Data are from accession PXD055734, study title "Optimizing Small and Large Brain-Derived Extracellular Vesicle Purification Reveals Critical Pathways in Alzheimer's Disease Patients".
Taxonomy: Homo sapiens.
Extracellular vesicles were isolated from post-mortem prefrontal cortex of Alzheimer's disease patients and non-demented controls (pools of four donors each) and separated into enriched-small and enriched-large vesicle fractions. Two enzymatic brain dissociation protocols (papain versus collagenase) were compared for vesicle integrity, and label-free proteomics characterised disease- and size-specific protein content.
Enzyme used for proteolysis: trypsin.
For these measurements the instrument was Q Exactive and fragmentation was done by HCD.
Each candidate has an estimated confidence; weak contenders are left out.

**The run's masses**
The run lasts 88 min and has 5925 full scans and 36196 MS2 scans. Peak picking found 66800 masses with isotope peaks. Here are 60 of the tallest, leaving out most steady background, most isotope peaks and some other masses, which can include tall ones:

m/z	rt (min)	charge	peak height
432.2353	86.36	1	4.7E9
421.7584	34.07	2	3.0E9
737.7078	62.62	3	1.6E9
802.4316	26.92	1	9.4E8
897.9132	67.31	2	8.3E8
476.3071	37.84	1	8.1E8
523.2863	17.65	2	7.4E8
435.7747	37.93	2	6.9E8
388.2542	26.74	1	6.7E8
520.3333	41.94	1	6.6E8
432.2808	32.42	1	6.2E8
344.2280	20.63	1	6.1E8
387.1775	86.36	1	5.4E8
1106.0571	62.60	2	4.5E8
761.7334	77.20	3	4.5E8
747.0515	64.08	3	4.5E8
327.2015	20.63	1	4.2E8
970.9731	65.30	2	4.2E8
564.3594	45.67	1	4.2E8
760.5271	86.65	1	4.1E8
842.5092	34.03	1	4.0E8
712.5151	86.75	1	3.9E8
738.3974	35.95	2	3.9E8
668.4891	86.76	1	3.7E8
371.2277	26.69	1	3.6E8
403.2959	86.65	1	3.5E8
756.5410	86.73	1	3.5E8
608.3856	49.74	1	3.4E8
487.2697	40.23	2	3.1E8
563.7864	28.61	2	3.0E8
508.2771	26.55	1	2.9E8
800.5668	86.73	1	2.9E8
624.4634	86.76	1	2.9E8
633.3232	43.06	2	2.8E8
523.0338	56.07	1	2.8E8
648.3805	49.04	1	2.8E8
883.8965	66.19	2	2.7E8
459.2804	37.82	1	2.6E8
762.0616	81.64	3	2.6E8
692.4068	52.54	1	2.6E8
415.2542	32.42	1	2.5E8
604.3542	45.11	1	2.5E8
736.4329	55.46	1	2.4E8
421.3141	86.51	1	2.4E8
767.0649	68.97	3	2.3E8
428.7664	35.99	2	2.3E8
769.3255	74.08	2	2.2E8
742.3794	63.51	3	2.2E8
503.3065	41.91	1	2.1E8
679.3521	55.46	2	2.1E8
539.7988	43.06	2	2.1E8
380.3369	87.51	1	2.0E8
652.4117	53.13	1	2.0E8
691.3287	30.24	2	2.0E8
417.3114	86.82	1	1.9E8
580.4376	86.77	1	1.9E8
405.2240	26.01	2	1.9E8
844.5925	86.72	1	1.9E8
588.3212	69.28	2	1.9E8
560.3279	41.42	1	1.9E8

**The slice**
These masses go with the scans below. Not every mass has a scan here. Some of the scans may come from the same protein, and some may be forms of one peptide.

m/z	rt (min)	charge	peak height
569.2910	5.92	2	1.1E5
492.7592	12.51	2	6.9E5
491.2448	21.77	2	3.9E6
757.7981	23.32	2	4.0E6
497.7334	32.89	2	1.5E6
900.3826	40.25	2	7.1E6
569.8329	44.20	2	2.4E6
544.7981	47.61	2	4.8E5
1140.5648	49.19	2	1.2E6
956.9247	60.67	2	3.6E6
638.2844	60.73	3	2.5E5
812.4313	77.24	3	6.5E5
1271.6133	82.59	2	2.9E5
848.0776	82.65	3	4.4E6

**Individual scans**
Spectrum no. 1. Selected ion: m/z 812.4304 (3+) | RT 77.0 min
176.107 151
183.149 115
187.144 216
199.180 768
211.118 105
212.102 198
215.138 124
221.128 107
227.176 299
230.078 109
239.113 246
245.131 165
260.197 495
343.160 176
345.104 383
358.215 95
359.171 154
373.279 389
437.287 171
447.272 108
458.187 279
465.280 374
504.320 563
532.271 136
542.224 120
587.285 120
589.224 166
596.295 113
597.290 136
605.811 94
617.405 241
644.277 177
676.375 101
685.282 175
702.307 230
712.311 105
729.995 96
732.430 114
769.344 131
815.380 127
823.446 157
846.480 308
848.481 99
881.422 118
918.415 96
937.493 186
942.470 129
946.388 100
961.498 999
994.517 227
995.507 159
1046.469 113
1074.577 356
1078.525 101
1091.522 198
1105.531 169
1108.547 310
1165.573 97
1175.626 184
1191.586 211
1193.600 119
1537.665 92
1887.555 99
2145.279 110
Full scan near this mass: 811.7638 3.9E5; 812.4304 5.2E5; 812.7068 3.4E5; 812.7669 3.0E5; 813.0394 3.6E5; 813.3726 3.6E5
Marked peaks: {"961.498": "y9", "1074.577": "b12", "995.507": "b21++"}
Best hit: GGTGLGKGMTTLLSSLGAQC[Carbamidomethyl]VIASR
Confidence in the match: low, 40%
Protein: 2,4-dienoyl-CoA reductase [(3E)-enoyl-CoA-producing], mitochondrial (DECR1, Q16698), if the peptide is right

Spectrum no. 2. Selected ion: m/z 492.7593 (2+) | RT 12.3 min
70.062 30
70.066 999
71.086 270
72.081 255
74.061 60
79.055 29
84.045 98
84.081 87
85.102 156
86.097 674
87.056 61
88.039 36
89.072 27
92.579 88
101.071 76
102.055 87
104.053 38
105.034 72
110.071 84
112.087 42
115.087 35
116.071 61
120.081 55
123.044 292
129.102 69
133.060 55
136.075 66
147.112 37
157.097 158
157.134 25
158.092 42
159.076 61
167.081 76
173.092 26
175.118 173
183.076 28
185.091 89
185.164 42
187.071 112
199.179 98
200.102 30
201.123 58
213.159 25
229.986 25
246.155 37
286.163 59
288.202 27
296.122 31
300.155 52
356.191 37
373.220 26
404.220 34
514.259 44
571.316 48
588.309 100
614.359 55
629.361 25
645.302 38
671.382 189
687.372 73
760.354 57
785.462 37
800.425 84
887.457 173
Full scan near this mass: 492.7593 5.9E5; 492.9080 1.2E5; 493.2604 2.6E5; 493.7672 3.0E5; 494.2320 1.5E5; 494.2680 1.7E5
Marked peaks: {"175.118": "y1", "404.220": "y3", "614.359": "y5", "671.382": "y6", "800.425": "y7", "887.457": "y8", "185.091": "b2", "158.092": "y1-NH3", "167.081": "b2-H2O", "296.122": "b3-H2O", "157.097": "a2", "159.076": "internal EG-CO", "187.071": "internal EG", "70.066": "P immonium", "74.061": "T immonium", "84.045": "E-H2O immonium", "86.097": "L/I immonium", "101.071": "Q immonium", "102.055": "E immonium", "112.087": "R-NH3 immonium"}
Best hit: PSEGPLQTR
Confidence in the match: very high, 99%
Protein: Clathrin heavy chain 1 (CLTC, Q00610)

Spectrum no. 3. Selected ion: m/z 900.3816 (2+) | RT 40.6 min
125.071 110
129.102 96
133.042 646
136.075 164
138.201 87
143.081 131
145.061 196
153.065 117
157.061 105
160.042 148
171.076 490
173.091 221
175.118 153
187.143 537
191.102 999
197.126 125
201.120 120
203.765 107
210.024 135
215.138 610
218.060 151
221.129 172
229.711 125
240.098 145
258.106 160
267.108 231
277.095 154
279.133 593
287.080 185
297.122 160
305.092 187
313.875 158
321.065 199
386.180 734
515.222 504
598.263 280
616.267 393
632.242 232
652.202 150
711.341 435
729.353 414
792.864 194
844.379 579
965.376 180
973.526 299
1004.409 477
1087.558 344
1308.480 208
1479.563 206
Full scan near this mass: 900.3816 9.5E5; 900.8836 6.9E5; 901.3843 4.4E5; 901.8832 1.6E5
Marked peaks: {"191.102": "y2", "386.180": "b3", "515.222": "b4", "616.267": "b5", "729.353": "b6", "844.379": "b7", "1004.409": "b8", "1308.480": "b11", "173.091": "y2-H2O", "598.263": "b5-H2O", "711.341": "b6-H2O", "221.129": "a2", "287.080": "internal C[Carbamidomethyl]GS-H2O", "305.092": "internal C[Carbamidomethyl]GS", "133.042": "C(cam) immonium"}
Best hit: TFHETLDC[Carbamidomethyl]C[Carbamidomethyl]GSSTLTA
Confidence in the match: very high, 99%
Protein: CD81 antigen (CD81, P60033)

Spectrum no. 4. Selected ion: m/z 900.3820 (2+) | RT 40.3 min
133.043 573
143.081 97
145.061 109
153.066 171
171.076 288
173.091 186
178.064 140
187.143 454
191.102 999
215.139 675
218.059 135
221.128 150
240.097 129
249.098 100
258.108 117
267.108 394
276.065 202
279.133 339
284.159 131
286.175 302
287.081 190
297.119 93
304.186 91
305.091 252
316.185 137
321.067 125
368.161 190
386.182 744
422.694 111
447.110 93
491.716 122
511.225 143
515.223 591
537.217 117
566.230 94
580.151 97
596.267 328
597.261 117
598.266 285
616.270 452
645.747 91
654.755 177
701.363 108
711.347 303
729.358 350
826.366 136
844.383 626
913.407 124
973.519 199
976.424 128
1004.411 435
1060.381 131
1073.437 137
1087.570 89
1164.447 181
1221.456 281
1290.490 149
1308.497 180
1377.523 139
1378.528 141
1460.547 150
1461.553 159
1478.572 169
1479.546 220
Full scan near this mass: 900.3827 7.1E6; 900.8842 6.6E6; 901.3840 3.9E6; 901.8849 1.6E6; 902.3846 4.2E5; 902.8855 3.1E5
The same precursor as scan 3 and at about the same time. Shared peaks include scan 3's b3, b4, b5, b6, b7, b8, b11 and y2.
Marked peaks: {"191.102": "y2", "304.186": "y3", "386.182": "b3", "515.223": "b4", "616.270": "b5", "729.358": "b6", "844.383": "b7", "1004.411": "b8", "1164.447": "b9", "1221.456": "b10", "1308.497": "b11", "654.755": "b11++", "173.091": "y2-H2O", "286.175": "y3-H2O", "598.266": "b5-H2O", "711.347": "b6-H2O", "826.366": "b7-H2O", "1290.490": "b11-H2O", "645.747": "b11-H2O++", "1377.523": "b12-H2O", "1478.572": "b13-H2O", "221.128": "a2", "701.363": "a6", "976.424": "a8", "145.061": "internal GS", "187.143": "internal TL-CO", "215.139": "internal TL", "218.059": "internal C[Carbamidomethyl]G", "249.098": "internal HE-H2O", "267.108": "internal HE", "276.065": "internal DC[Carbamidomethyl]", "287.081": "internal C[Carbamidomethyl]GS-H2O", "305.091": "internal C[Carbamidomethyl]GS", "316.185": "internal TLT", "321.067": "internal C[Carbamidomethyl]C[Carbamidomethyl]", "133.043": "C(cam) immonium", "1378.528": "b12-H2O isotope"}
Best hit: TFHETLDC[Carbamidomethyl]C[Carbamidomethyl]GSSTLTA
Confidence in the match: very high, 99%
Protein: CD81 antigen (CD81, P60033)

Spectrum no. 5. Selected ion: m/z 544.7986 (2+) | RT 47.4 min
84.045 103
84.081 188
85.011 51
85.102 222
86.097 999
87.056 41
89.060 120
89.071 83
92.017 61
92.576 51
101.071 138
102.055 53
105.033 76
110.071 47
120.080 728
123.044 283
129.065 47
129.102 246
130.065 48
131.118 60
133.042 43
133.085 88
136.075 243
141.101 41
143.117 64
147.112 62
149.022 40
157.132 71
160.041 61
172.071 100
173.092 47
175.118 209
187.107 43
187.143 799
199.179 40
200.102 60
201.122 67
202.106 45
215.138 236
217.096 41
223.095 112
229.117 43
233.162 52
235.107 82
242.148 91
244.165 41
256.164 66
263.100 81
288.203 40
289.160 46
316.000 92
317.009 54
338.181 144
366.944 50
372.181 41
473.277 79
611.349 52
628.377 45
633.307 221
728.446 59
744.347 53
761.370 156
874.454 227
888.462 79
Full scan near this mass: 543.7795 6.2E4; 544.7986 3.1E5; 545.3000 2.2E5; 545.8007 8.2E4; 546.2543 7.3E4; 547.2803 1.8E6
Marked peaks: {"175.118": "y1", "289.160": "y2", "473.277": "y4", "633.307": "y5", "761.370": "y6", "874.454": "y7", "215.138": "b2", "744.347": "y6-NH3", "187.143": "a2", "84.045": "Q-NH3 immonium", "86.097": "L/I immonium", "87.056": "N immonium", "101.071": "Q immonium", "133.042": "C(cam) immonium"}
Best hit: TILQC[Carbamidomethyl]ALNR
Confidence in the match: very high, 99%
Protein: Annexin A7 (ANXA7, P20073)

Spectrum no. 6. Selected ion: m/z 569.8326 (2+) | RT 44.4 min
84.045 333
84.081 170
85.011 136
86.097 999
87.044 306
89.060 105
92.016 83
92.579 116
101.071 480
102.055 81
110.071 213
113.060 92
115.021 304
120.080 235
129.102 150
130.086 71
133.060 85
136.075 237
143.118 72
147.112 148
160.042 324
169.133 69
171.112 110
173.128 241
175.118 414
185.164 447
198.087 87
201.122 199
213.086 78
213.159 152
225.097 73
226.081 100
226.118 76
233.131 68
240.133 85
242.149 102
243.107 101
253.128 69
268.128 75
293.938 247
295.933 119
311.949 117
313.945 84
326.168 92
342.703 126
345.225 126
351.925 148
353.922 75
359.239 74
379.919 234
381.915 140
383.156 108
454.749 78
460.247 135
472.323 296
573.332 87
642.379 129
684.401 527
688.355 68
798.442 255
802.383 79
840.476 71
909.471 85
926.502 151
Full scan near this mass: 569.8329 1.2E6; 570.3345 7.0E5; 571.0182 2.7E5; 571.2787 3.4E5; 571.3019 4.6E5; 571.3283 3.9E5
Marked peaks: {"175.118": "y1", "359.239": "y3", "472.323": "y4", "684.401": "y6", "342.703": "y6++", "798.442": "y7", "926.502": "y8", "213.159": "b2", "909.471": "y8-NH3", "454.749": "y8-H2O++", "185.164": "a2", "326.168": "internal PDL", "84.045": "Q-NH3 immonium", "86.097": "L/I immonium", "101.071": "Q immonium"}
Best hit: VLQNPDLALR
Confidence in the match: very high, 99%
Protein: Clathrin heavy chain 1 (CLTC, Q00610)

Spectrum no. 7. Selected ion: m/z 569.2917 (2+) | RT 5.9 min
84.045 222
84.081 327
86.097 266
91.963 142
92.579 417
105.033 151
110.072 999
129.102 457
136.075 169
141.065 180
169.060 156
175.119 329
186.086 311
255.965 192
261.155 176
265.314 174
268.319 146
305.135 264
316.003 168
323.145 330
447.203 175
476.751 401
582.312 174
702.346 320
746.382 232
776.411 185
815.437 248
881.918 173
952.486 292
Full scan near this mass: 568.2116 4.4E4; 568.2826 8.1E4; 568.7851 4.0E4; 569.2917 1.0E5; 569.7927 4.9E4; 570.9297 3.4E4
Marked peaks: {"175.119": "y1", "702.346": "y6", "815.437": "y7", "952.486": "y8", "476.751": "y8++", "186.086": "b2", "323.145": "b3", "169.060": "b2-NH3", "305.135": "b3-H2O", "84.045": "Q-NH3 immonium", "86.097": "L/I immonium", "110.072": "H immonium"}
Best hit: NAHIQQVGDR
Confidence in the match: moderate, 75%
Protein: Clathrin heavy chain 1 (CLTC, Q00610) (or a close relative), if the peptide is right

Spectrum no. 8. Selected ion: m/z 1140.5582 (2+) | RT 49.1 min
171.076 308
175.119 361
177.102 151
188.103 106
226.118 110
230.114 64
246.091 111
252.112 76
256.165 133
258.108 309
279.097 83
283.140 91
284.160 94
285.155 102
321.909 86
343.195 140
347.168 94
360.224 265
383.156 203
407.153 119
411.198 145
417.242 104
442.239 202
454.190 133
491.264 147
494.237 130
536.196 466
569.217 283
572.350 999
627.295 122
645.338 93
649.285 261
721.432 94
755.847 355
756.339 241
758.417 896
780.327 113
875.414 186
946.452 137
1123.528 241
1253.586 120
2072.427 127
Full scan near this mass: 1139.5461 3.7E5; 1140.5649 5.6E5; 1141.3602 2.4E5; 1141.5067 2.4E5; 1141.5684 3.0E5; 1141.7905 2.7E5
Marked peaks: {"175.119": "y1", "572.350": "y5", "758.417": "y7", "407.153": "b3", "536.196": "b4", "649.285": "b5", "442.239": "y4-NH3", "285.155": "internal ING"}
Best hit: YENELC[Carbamidomethyl]LRQSVEADINGLR as its M+1 isotope
Confidence in the match: high, 90%
Protein: Keratin, type I cytoskeletal 24 (KRT24, Q2M2I5) (or a close relative), a common contaminant

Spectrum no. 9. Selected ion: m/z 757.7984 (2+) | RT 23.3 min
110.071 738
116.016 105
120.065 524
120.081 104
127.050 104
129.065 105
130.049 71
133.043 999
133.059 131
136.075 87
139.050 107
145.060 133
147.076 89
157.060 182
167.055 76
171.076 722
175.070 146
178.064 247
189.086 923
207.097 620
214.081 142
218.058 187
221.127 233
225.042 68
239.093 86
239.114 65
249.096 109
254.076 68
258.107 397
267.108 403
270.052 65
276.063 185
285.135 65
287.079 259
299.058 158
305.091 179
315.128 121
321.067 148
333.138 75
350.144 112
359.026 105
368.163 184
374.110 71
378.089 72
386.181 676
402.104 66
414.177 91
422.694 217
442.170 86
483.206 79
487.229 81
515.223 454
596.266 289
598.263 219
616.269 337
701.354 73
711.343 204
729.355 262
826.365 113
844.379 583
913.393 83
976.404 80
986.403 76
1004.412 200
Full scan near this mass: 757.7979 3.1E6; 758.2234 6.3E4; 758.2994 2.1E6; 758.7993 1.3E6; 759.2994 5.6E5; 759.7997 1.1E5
Compared with scan 3, this peptide measures about 285.17 Da lighter. Recurring here: scan 3's b3, b4, b5, b6, b7 and b8.
Marked peaks: {"120.065": "y1", "207.097": "y2", "386.181": "b3", "515.223": "b4", "616.269": "b5", "729.355": "b6", "844.379": "b7", "422.694": "b7++", "1004.412": "b8", "189.086": "y2-H2O", "333.138": "y4-H2O", "598.263": "b5-H2O", "711.343": "b6-H2O", "826.365": "b7-H2O", "986.403": "b8-H2O", "221.127": "a2", "487.229": "a4", "701.354": "a6", "127.050": "internal GS-H2O", "145.060": "internal GS", "147.076": "internal SS-CO", "157.060": "internal SS-H2O", "175.070": "internal SS", "218.058": "internal C[Carbamidomethyl]G", "239.114": "internal HE-CO", "249.096": "internal HE-H2O", "267.108": "internal HE", "276.063": "internal DC[Carbamidomethyl]", "285.135": "internal FH", "287.079": "internal C[Carbamidomethyl]GS-H2O", "305.091": "internal C[Carbamidomethyl]GS", "321.067": "internal C[Carbamidomethyl]C[Carbamidomethyl]", "378.089": "internal C[Carbamidomethyl]C[Carbamidomethyl]G", "414.177": "internal FHE", "110.071": "H immonium", "120.081": "F immonium", "133.043": "C(cam) immonium"}
Best hit: TFHETLDC[Carbamidomethyl]C[Carbamidomethyl]GSST
Confidence in the match: very high, 99%
Protein: CD81 antigen (CD81, P60033)

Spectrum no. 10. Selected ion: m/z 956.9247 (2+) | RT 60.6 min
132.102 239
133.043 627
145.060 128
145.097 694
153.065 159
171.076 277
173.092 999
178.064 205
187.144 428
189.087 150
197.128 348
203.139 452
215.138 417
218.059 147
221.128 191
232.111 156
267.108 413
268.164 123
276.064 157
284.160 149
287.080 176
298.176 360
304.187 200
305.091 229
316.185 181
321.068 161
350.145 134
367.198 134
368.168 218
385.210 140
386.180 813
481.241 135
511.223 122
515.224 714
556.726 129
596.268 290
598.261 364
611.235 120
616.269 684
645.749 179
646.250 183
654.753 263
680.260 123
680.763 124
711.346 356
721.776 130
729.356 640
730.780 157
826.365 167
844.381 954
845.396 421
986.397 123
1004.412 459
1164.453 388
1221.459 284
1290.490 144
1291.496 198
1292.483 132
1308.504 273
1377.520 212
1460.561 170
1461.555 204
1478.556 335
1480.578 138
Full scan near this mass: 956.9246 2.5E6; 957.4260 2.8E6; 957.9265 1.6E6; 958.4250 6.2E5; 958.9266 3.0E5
Relative to scan 4, the neutral mass is about 113.09 Da heavier. The peaks in common include scan 4's b5, b6, b7, b8, b9, b10, b11 and b11++. Shifted by that mass: that scan's y2 to 304.187 (y3 here).
Marked peaks: {"132.102": "y1", "203.139": "y2", "304.187": "y3", "386.180": "b3", "515.224": "b4", "616.269": "b5", "729.356": "b6", "844.381": "b7", "1004.412": "b8", "1164.453": "b9", "1221.459": "b10", "611.235": "b10++", "1308.504": "b11", "654.753": "b11++", "368.168": "b3-H2O", "598.261": "b5-H2O", "711.346": "b6-H2O", "826.365": "b7-H2O", "986.397": "b8-H2O", "1290.490": "b11-H2O", "645.749": "b11-H2O++", "1377.520": "b12-H2O", "1478.556": "b13-H2O", "221.128": "a2", "145.060": "internal GS", "145.097": "internal TA-CO", "171.076": "internal ST-H2O", "173.092": "internal TA", "187.144": "internal TL-CO", "189.087": "internal ST", "197.128": "internal TL-H2O", "215.138": "internal TL", "218.059": "internal C[Carbamidomethyl]G", "267.108": "internal HE", "276.064": "internal DC[Carbamidomethyl]", "287.080": "internal C[Carbamidomethyl]GS-H2O", "298.176": "internal TLT-H2O", "305.091": "internal C[Carbamidomethyl]GS", "316.185": "internal TLT", "321.068": "internal C[Carbamidomethyl]C[Carbamidomethyl]", "481.241": "internal HETL", "133.043": "C(cam) immonium", "646.250": "b11-H2O++ isotope", "1291.496": "b11-H2O isotope"}
Best hit: TFHETLDC[Carbamidomethyl]C[Carbamidomethyl]GSSTLTAL
Confidence in the match: very high, 99%
Protein: CD81 antigen (CD81, P60033)

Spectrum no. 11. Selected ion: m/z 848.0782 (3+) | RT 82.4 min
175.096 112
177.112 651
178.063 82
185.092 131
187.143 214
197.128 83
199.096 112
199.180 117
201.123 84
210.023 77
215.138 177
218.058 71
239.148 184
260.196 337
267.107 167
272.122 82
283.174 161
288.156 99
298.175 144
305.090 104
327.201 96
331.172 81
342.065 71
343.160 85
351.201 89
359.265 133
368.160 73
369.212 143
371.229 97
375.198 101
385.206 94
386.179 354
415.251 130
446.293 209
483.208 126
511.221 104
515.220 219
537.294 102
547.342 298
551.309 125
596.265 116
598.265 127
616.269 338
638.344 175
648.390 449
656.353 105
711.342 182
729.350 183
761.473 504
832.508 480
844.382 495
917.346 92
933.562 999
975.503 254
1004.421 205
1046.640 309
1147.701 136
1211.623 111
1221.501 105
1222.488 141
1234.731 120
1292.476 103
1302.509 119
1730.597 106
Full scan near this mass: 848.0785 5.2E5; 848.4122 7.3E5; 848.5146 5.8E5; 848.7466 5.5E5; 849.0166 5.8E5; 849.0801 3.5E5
Against scan 10, the neutral mass is about 629.38 Da heavier. Recurring here: that scan's b3, b4, b5, b6, b7 and b8. Shifted by that mass: that scan's y1 to 761.473 (y7 here), y2 to 832.508 (y8 here), y3 to 933.562 (y9 here).
Marked peaks: {"260.196": "y2", "359.265": "y3", "446.293": "y4", "547.342": "y5", "648.390": "y6", "761.473": "y7", "832.508": "y8", "933.562": "y9", "1046.640": "y10", "1147.701": "y11", "1234.731": "y12", "386.179": "b3", "515.220": "b4", "616.269": "b5", "729.350": "b6", "844.382": "b7", "1004.421": "b8", "215.138": "y4-NH3++", "598.265": "b5-H2O", "711.342": "b6-H2O", "218.058": "internal C[Carbamidomethyl]G", "267.107": "internal HE", "288.156": "internal TSV", "305.090": "internal C[Carbamidomethyl]GS"}
Best hit: TFHETLDC[Carbamidomethyl]C[Carbamidomethyl]GSSTLTALTTSVLK
Confidence in the match: very high, 99%
Protein: CD81 antigen (CD81, P60033)

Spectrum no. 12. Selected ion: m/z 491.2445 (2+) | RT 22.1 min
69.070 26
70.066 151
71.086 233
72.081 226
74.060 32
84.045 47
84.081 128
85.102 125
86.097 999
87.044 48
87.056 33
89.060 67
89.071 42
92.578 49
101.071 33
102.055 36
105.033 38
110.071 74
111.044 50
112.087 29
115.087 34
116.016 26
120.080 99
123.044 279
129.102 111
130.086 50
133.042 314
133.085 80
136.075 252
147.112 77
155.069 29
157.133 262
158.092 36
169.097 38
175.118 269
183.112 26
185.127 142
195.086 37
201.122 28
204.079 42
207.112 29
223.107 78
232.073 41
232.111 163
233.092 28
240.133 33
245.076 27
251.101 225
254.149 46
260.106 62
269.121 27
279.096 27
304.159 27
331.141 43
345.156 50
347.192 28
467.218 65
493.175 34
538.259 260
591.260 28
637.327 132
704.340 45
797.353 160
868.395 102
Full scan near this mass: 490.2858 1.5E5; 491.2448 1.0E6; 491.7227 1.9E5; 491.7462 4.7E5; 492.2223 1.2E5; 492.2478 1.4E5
Marked peaks: {"175.118": "y1", "304.159": "y2", "467.218": "y3", "538.259": "y4", "637.327": "y5", "797.353": "y6", "868.395": "y7", "185.127": "b2", "345.156": "b3", "158.092": "y1-NH3", "157.133": "a2", "204.079": "internal AC[Carbamidomethyl]-CO", "232.073": "internal AC[Carbamidomethyl]", "232.111": "internal C[Carbamidomethyl]V-CO", "260.106": "internal C[Carbamidomethyl]V", "331.141": "internal AC[Carbamidomethyl]V", "72.081": "V immonium", "84.045": "E-H2O immonium", "86.097": "L/I immonium", "102.055": "E immonium", "112.087": "R-NH3 immonium", "133.042": "C(cam) immonium", "136.075": "Y immonium"}
Best hit: LAC[Carbamidomethyl]VAYER
Confidence in the match: very high, 99%
Protein: Clathrin heavy chain 1 (CLTC, Q00610) (or a close relative)

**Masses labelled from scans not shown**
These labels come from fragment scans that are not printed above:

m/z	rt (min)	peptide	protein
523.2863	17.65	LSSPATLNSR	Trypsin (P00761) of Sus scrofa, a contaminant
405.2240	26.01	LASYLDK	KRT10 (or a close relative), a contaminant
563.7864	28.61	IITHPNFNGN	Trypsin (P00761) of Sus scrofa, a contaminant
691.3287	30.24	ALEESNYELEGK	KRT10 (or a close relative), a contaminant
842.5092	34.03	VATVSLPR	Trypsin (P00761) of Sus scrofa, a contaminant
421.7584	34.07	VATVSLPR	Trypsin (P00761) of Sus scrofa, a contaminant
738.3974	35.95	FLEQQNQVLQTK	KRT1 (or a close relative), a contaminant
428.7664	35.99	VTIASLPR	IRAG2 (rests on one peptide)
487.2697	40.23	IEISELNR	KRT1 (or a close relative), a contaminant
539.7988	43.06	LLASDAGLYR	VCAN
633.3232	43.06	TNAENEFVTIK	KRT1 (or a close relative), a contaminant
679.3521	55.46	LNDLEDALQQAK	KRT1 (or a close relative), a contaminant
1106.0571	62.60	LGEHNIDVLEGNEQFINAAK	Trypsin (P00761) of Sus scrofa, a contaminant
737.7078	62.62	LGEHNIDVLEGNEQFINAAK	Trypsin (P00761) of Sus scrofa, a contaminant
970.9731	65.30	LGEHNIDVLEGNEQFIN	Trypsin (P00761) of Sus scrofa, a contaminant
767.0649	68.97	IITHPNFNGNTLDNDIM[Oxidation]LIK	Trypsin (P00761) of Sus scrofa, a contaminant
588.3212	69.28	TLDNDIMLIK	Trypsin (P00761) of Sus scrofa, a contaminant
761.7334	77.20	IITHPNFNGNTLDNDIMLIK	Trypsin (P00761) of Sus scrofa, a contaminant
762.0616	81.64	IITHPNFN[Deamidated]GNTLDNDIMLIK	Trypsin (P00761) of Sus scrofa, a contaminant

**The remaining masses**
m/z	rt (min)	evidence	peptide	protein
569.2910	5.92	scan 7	NAHIQQVGDR (uncertain)	CLTC (or a close relative), if the peptide is right
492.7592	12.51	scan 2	PSEGPLQTR	CLTC
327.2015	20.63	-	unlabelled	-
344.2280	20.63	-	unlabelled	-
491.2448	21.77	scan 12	LAC[Carbamidomethyl]VAYER	CLTC (or a close relative)
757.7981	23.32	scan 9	TFHETLDC[Carbamidomethyl]C[Carbamidomethyl]GSST	CD81
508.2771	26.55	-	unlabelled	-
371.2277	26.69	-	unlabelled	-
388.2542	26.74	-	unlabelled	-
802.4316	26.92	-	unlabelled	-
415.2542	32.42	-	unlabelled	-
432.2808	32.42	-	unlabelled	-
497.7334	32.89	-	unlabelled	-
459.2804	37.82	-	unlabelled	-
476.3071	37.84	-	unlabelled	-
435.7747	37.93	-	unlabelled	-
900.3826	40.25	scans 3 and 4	TFHETLDC[Carbamidomethyl]C[Carbamidomethyl]GSSTLTA	CD81
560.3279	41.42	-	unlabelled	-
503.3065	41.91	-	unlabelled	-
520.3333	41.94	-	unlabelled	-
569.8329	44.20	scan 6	VLQNPDLALR	CLTC
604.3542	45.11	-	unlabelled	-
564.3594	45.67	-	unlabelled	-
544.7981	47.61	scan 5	TILQC[Carbamidomethyl]ALNR	ANXA7
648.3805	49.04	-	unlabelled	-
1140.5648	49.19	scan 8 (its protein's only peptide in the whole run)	YENELC[Carbamidomethyl]LRQSVEADINGLR as its M+1 isotope	KRT24 (or a close relative), a contaminant (rests on one peptide)
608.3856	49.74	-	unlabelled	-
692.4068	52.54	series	likely an ethoxylated polymer, in a series 44.026 Da apart in neutral mass	-
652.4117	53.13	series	likely an ethoxylated polymer, in a series 44.026 Da apart in neutral mass	-
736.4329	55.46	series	likely an ethoxylated polymer, in a series 44.026 Da apart in neutral mass	-
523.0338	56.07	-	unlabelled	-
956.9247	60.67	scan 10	TFHETLDC[Carbamidomethyl]C[Carbamidomethyl]GSSTLTAL	CD81
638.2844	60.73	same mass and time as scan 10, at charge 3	TFHETLDC[Carbamidomethyl]C[Carbamidomethyl]GSSTLTAL	CD81
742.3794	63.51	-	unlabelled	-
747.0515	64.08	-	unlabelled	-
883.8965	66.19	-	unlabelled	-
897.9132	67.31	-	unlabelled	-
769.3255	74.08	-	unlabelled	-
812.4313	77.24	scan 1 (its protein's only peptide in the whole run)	GGTGLGKGMTTLLSSLGAQC[Carbamidomethyl]VIASR (only a guess)	DECR1, if the peptide is right (rests on one peptide)
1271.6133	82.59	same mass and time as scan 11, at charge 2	TFHETLDC[Carbamidomethyl]C[Carbamidomethyl]GSSTLTALTTSVLK	CD81
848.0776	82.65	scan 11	TFHETLDC[Carbamidomethyl]C[Carbamidomethyl]GSSTLTALTTSVLK	CD81
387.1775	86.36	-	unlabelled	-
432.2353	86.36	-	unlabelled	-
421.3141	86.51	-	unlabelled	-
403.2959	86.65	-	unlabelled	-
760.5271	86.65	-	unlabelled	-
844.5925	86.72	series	likely an ethoxylated polymer, in a series 44.026 Da apart in neutral mass	-
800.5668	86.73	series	likely an ethoxylated polymer, in a series 44.026 Da apart in neutral mass	-
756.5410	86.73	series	likely an ethoxylated polymer, in a series 44.026 Da apart in neutral mass	-
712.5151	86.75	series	likely an ethoxylated polymer, in a series 44.026 Da apart in neutral mass	-
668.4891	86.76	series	likely an ethoxylated polymer, in a series 44.026 Da apart in neutral mass	-
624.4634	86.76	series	likely an ethoxylated polymer, in a series 44.026 Da apart in neutral mass	-
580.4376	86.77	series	likely an ethoxylated polymer, in a series 44.026 Da apart in neutral mass	-
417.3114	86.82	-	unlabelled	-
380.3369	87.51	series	likely an ethoxylated polymer, in a series 44.026 Da apart in neutral mass	-

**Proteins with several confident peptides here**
- Scans 2, 6 and 12: 3 peptides of Clathrin heavy chain 1 (CLTC, Q00610). These scans cover residues 341-350, 575-583 and 916-923 of its 1675 residues. 1 of the peptides could also come from a close relative. Scan 7 may belong here too.
- Scans 3, 4, 9, 10 and 11: 4 peptides of CD81 antigen (CD81, P60033). These scans cover residues 149-171 of its 236 residues.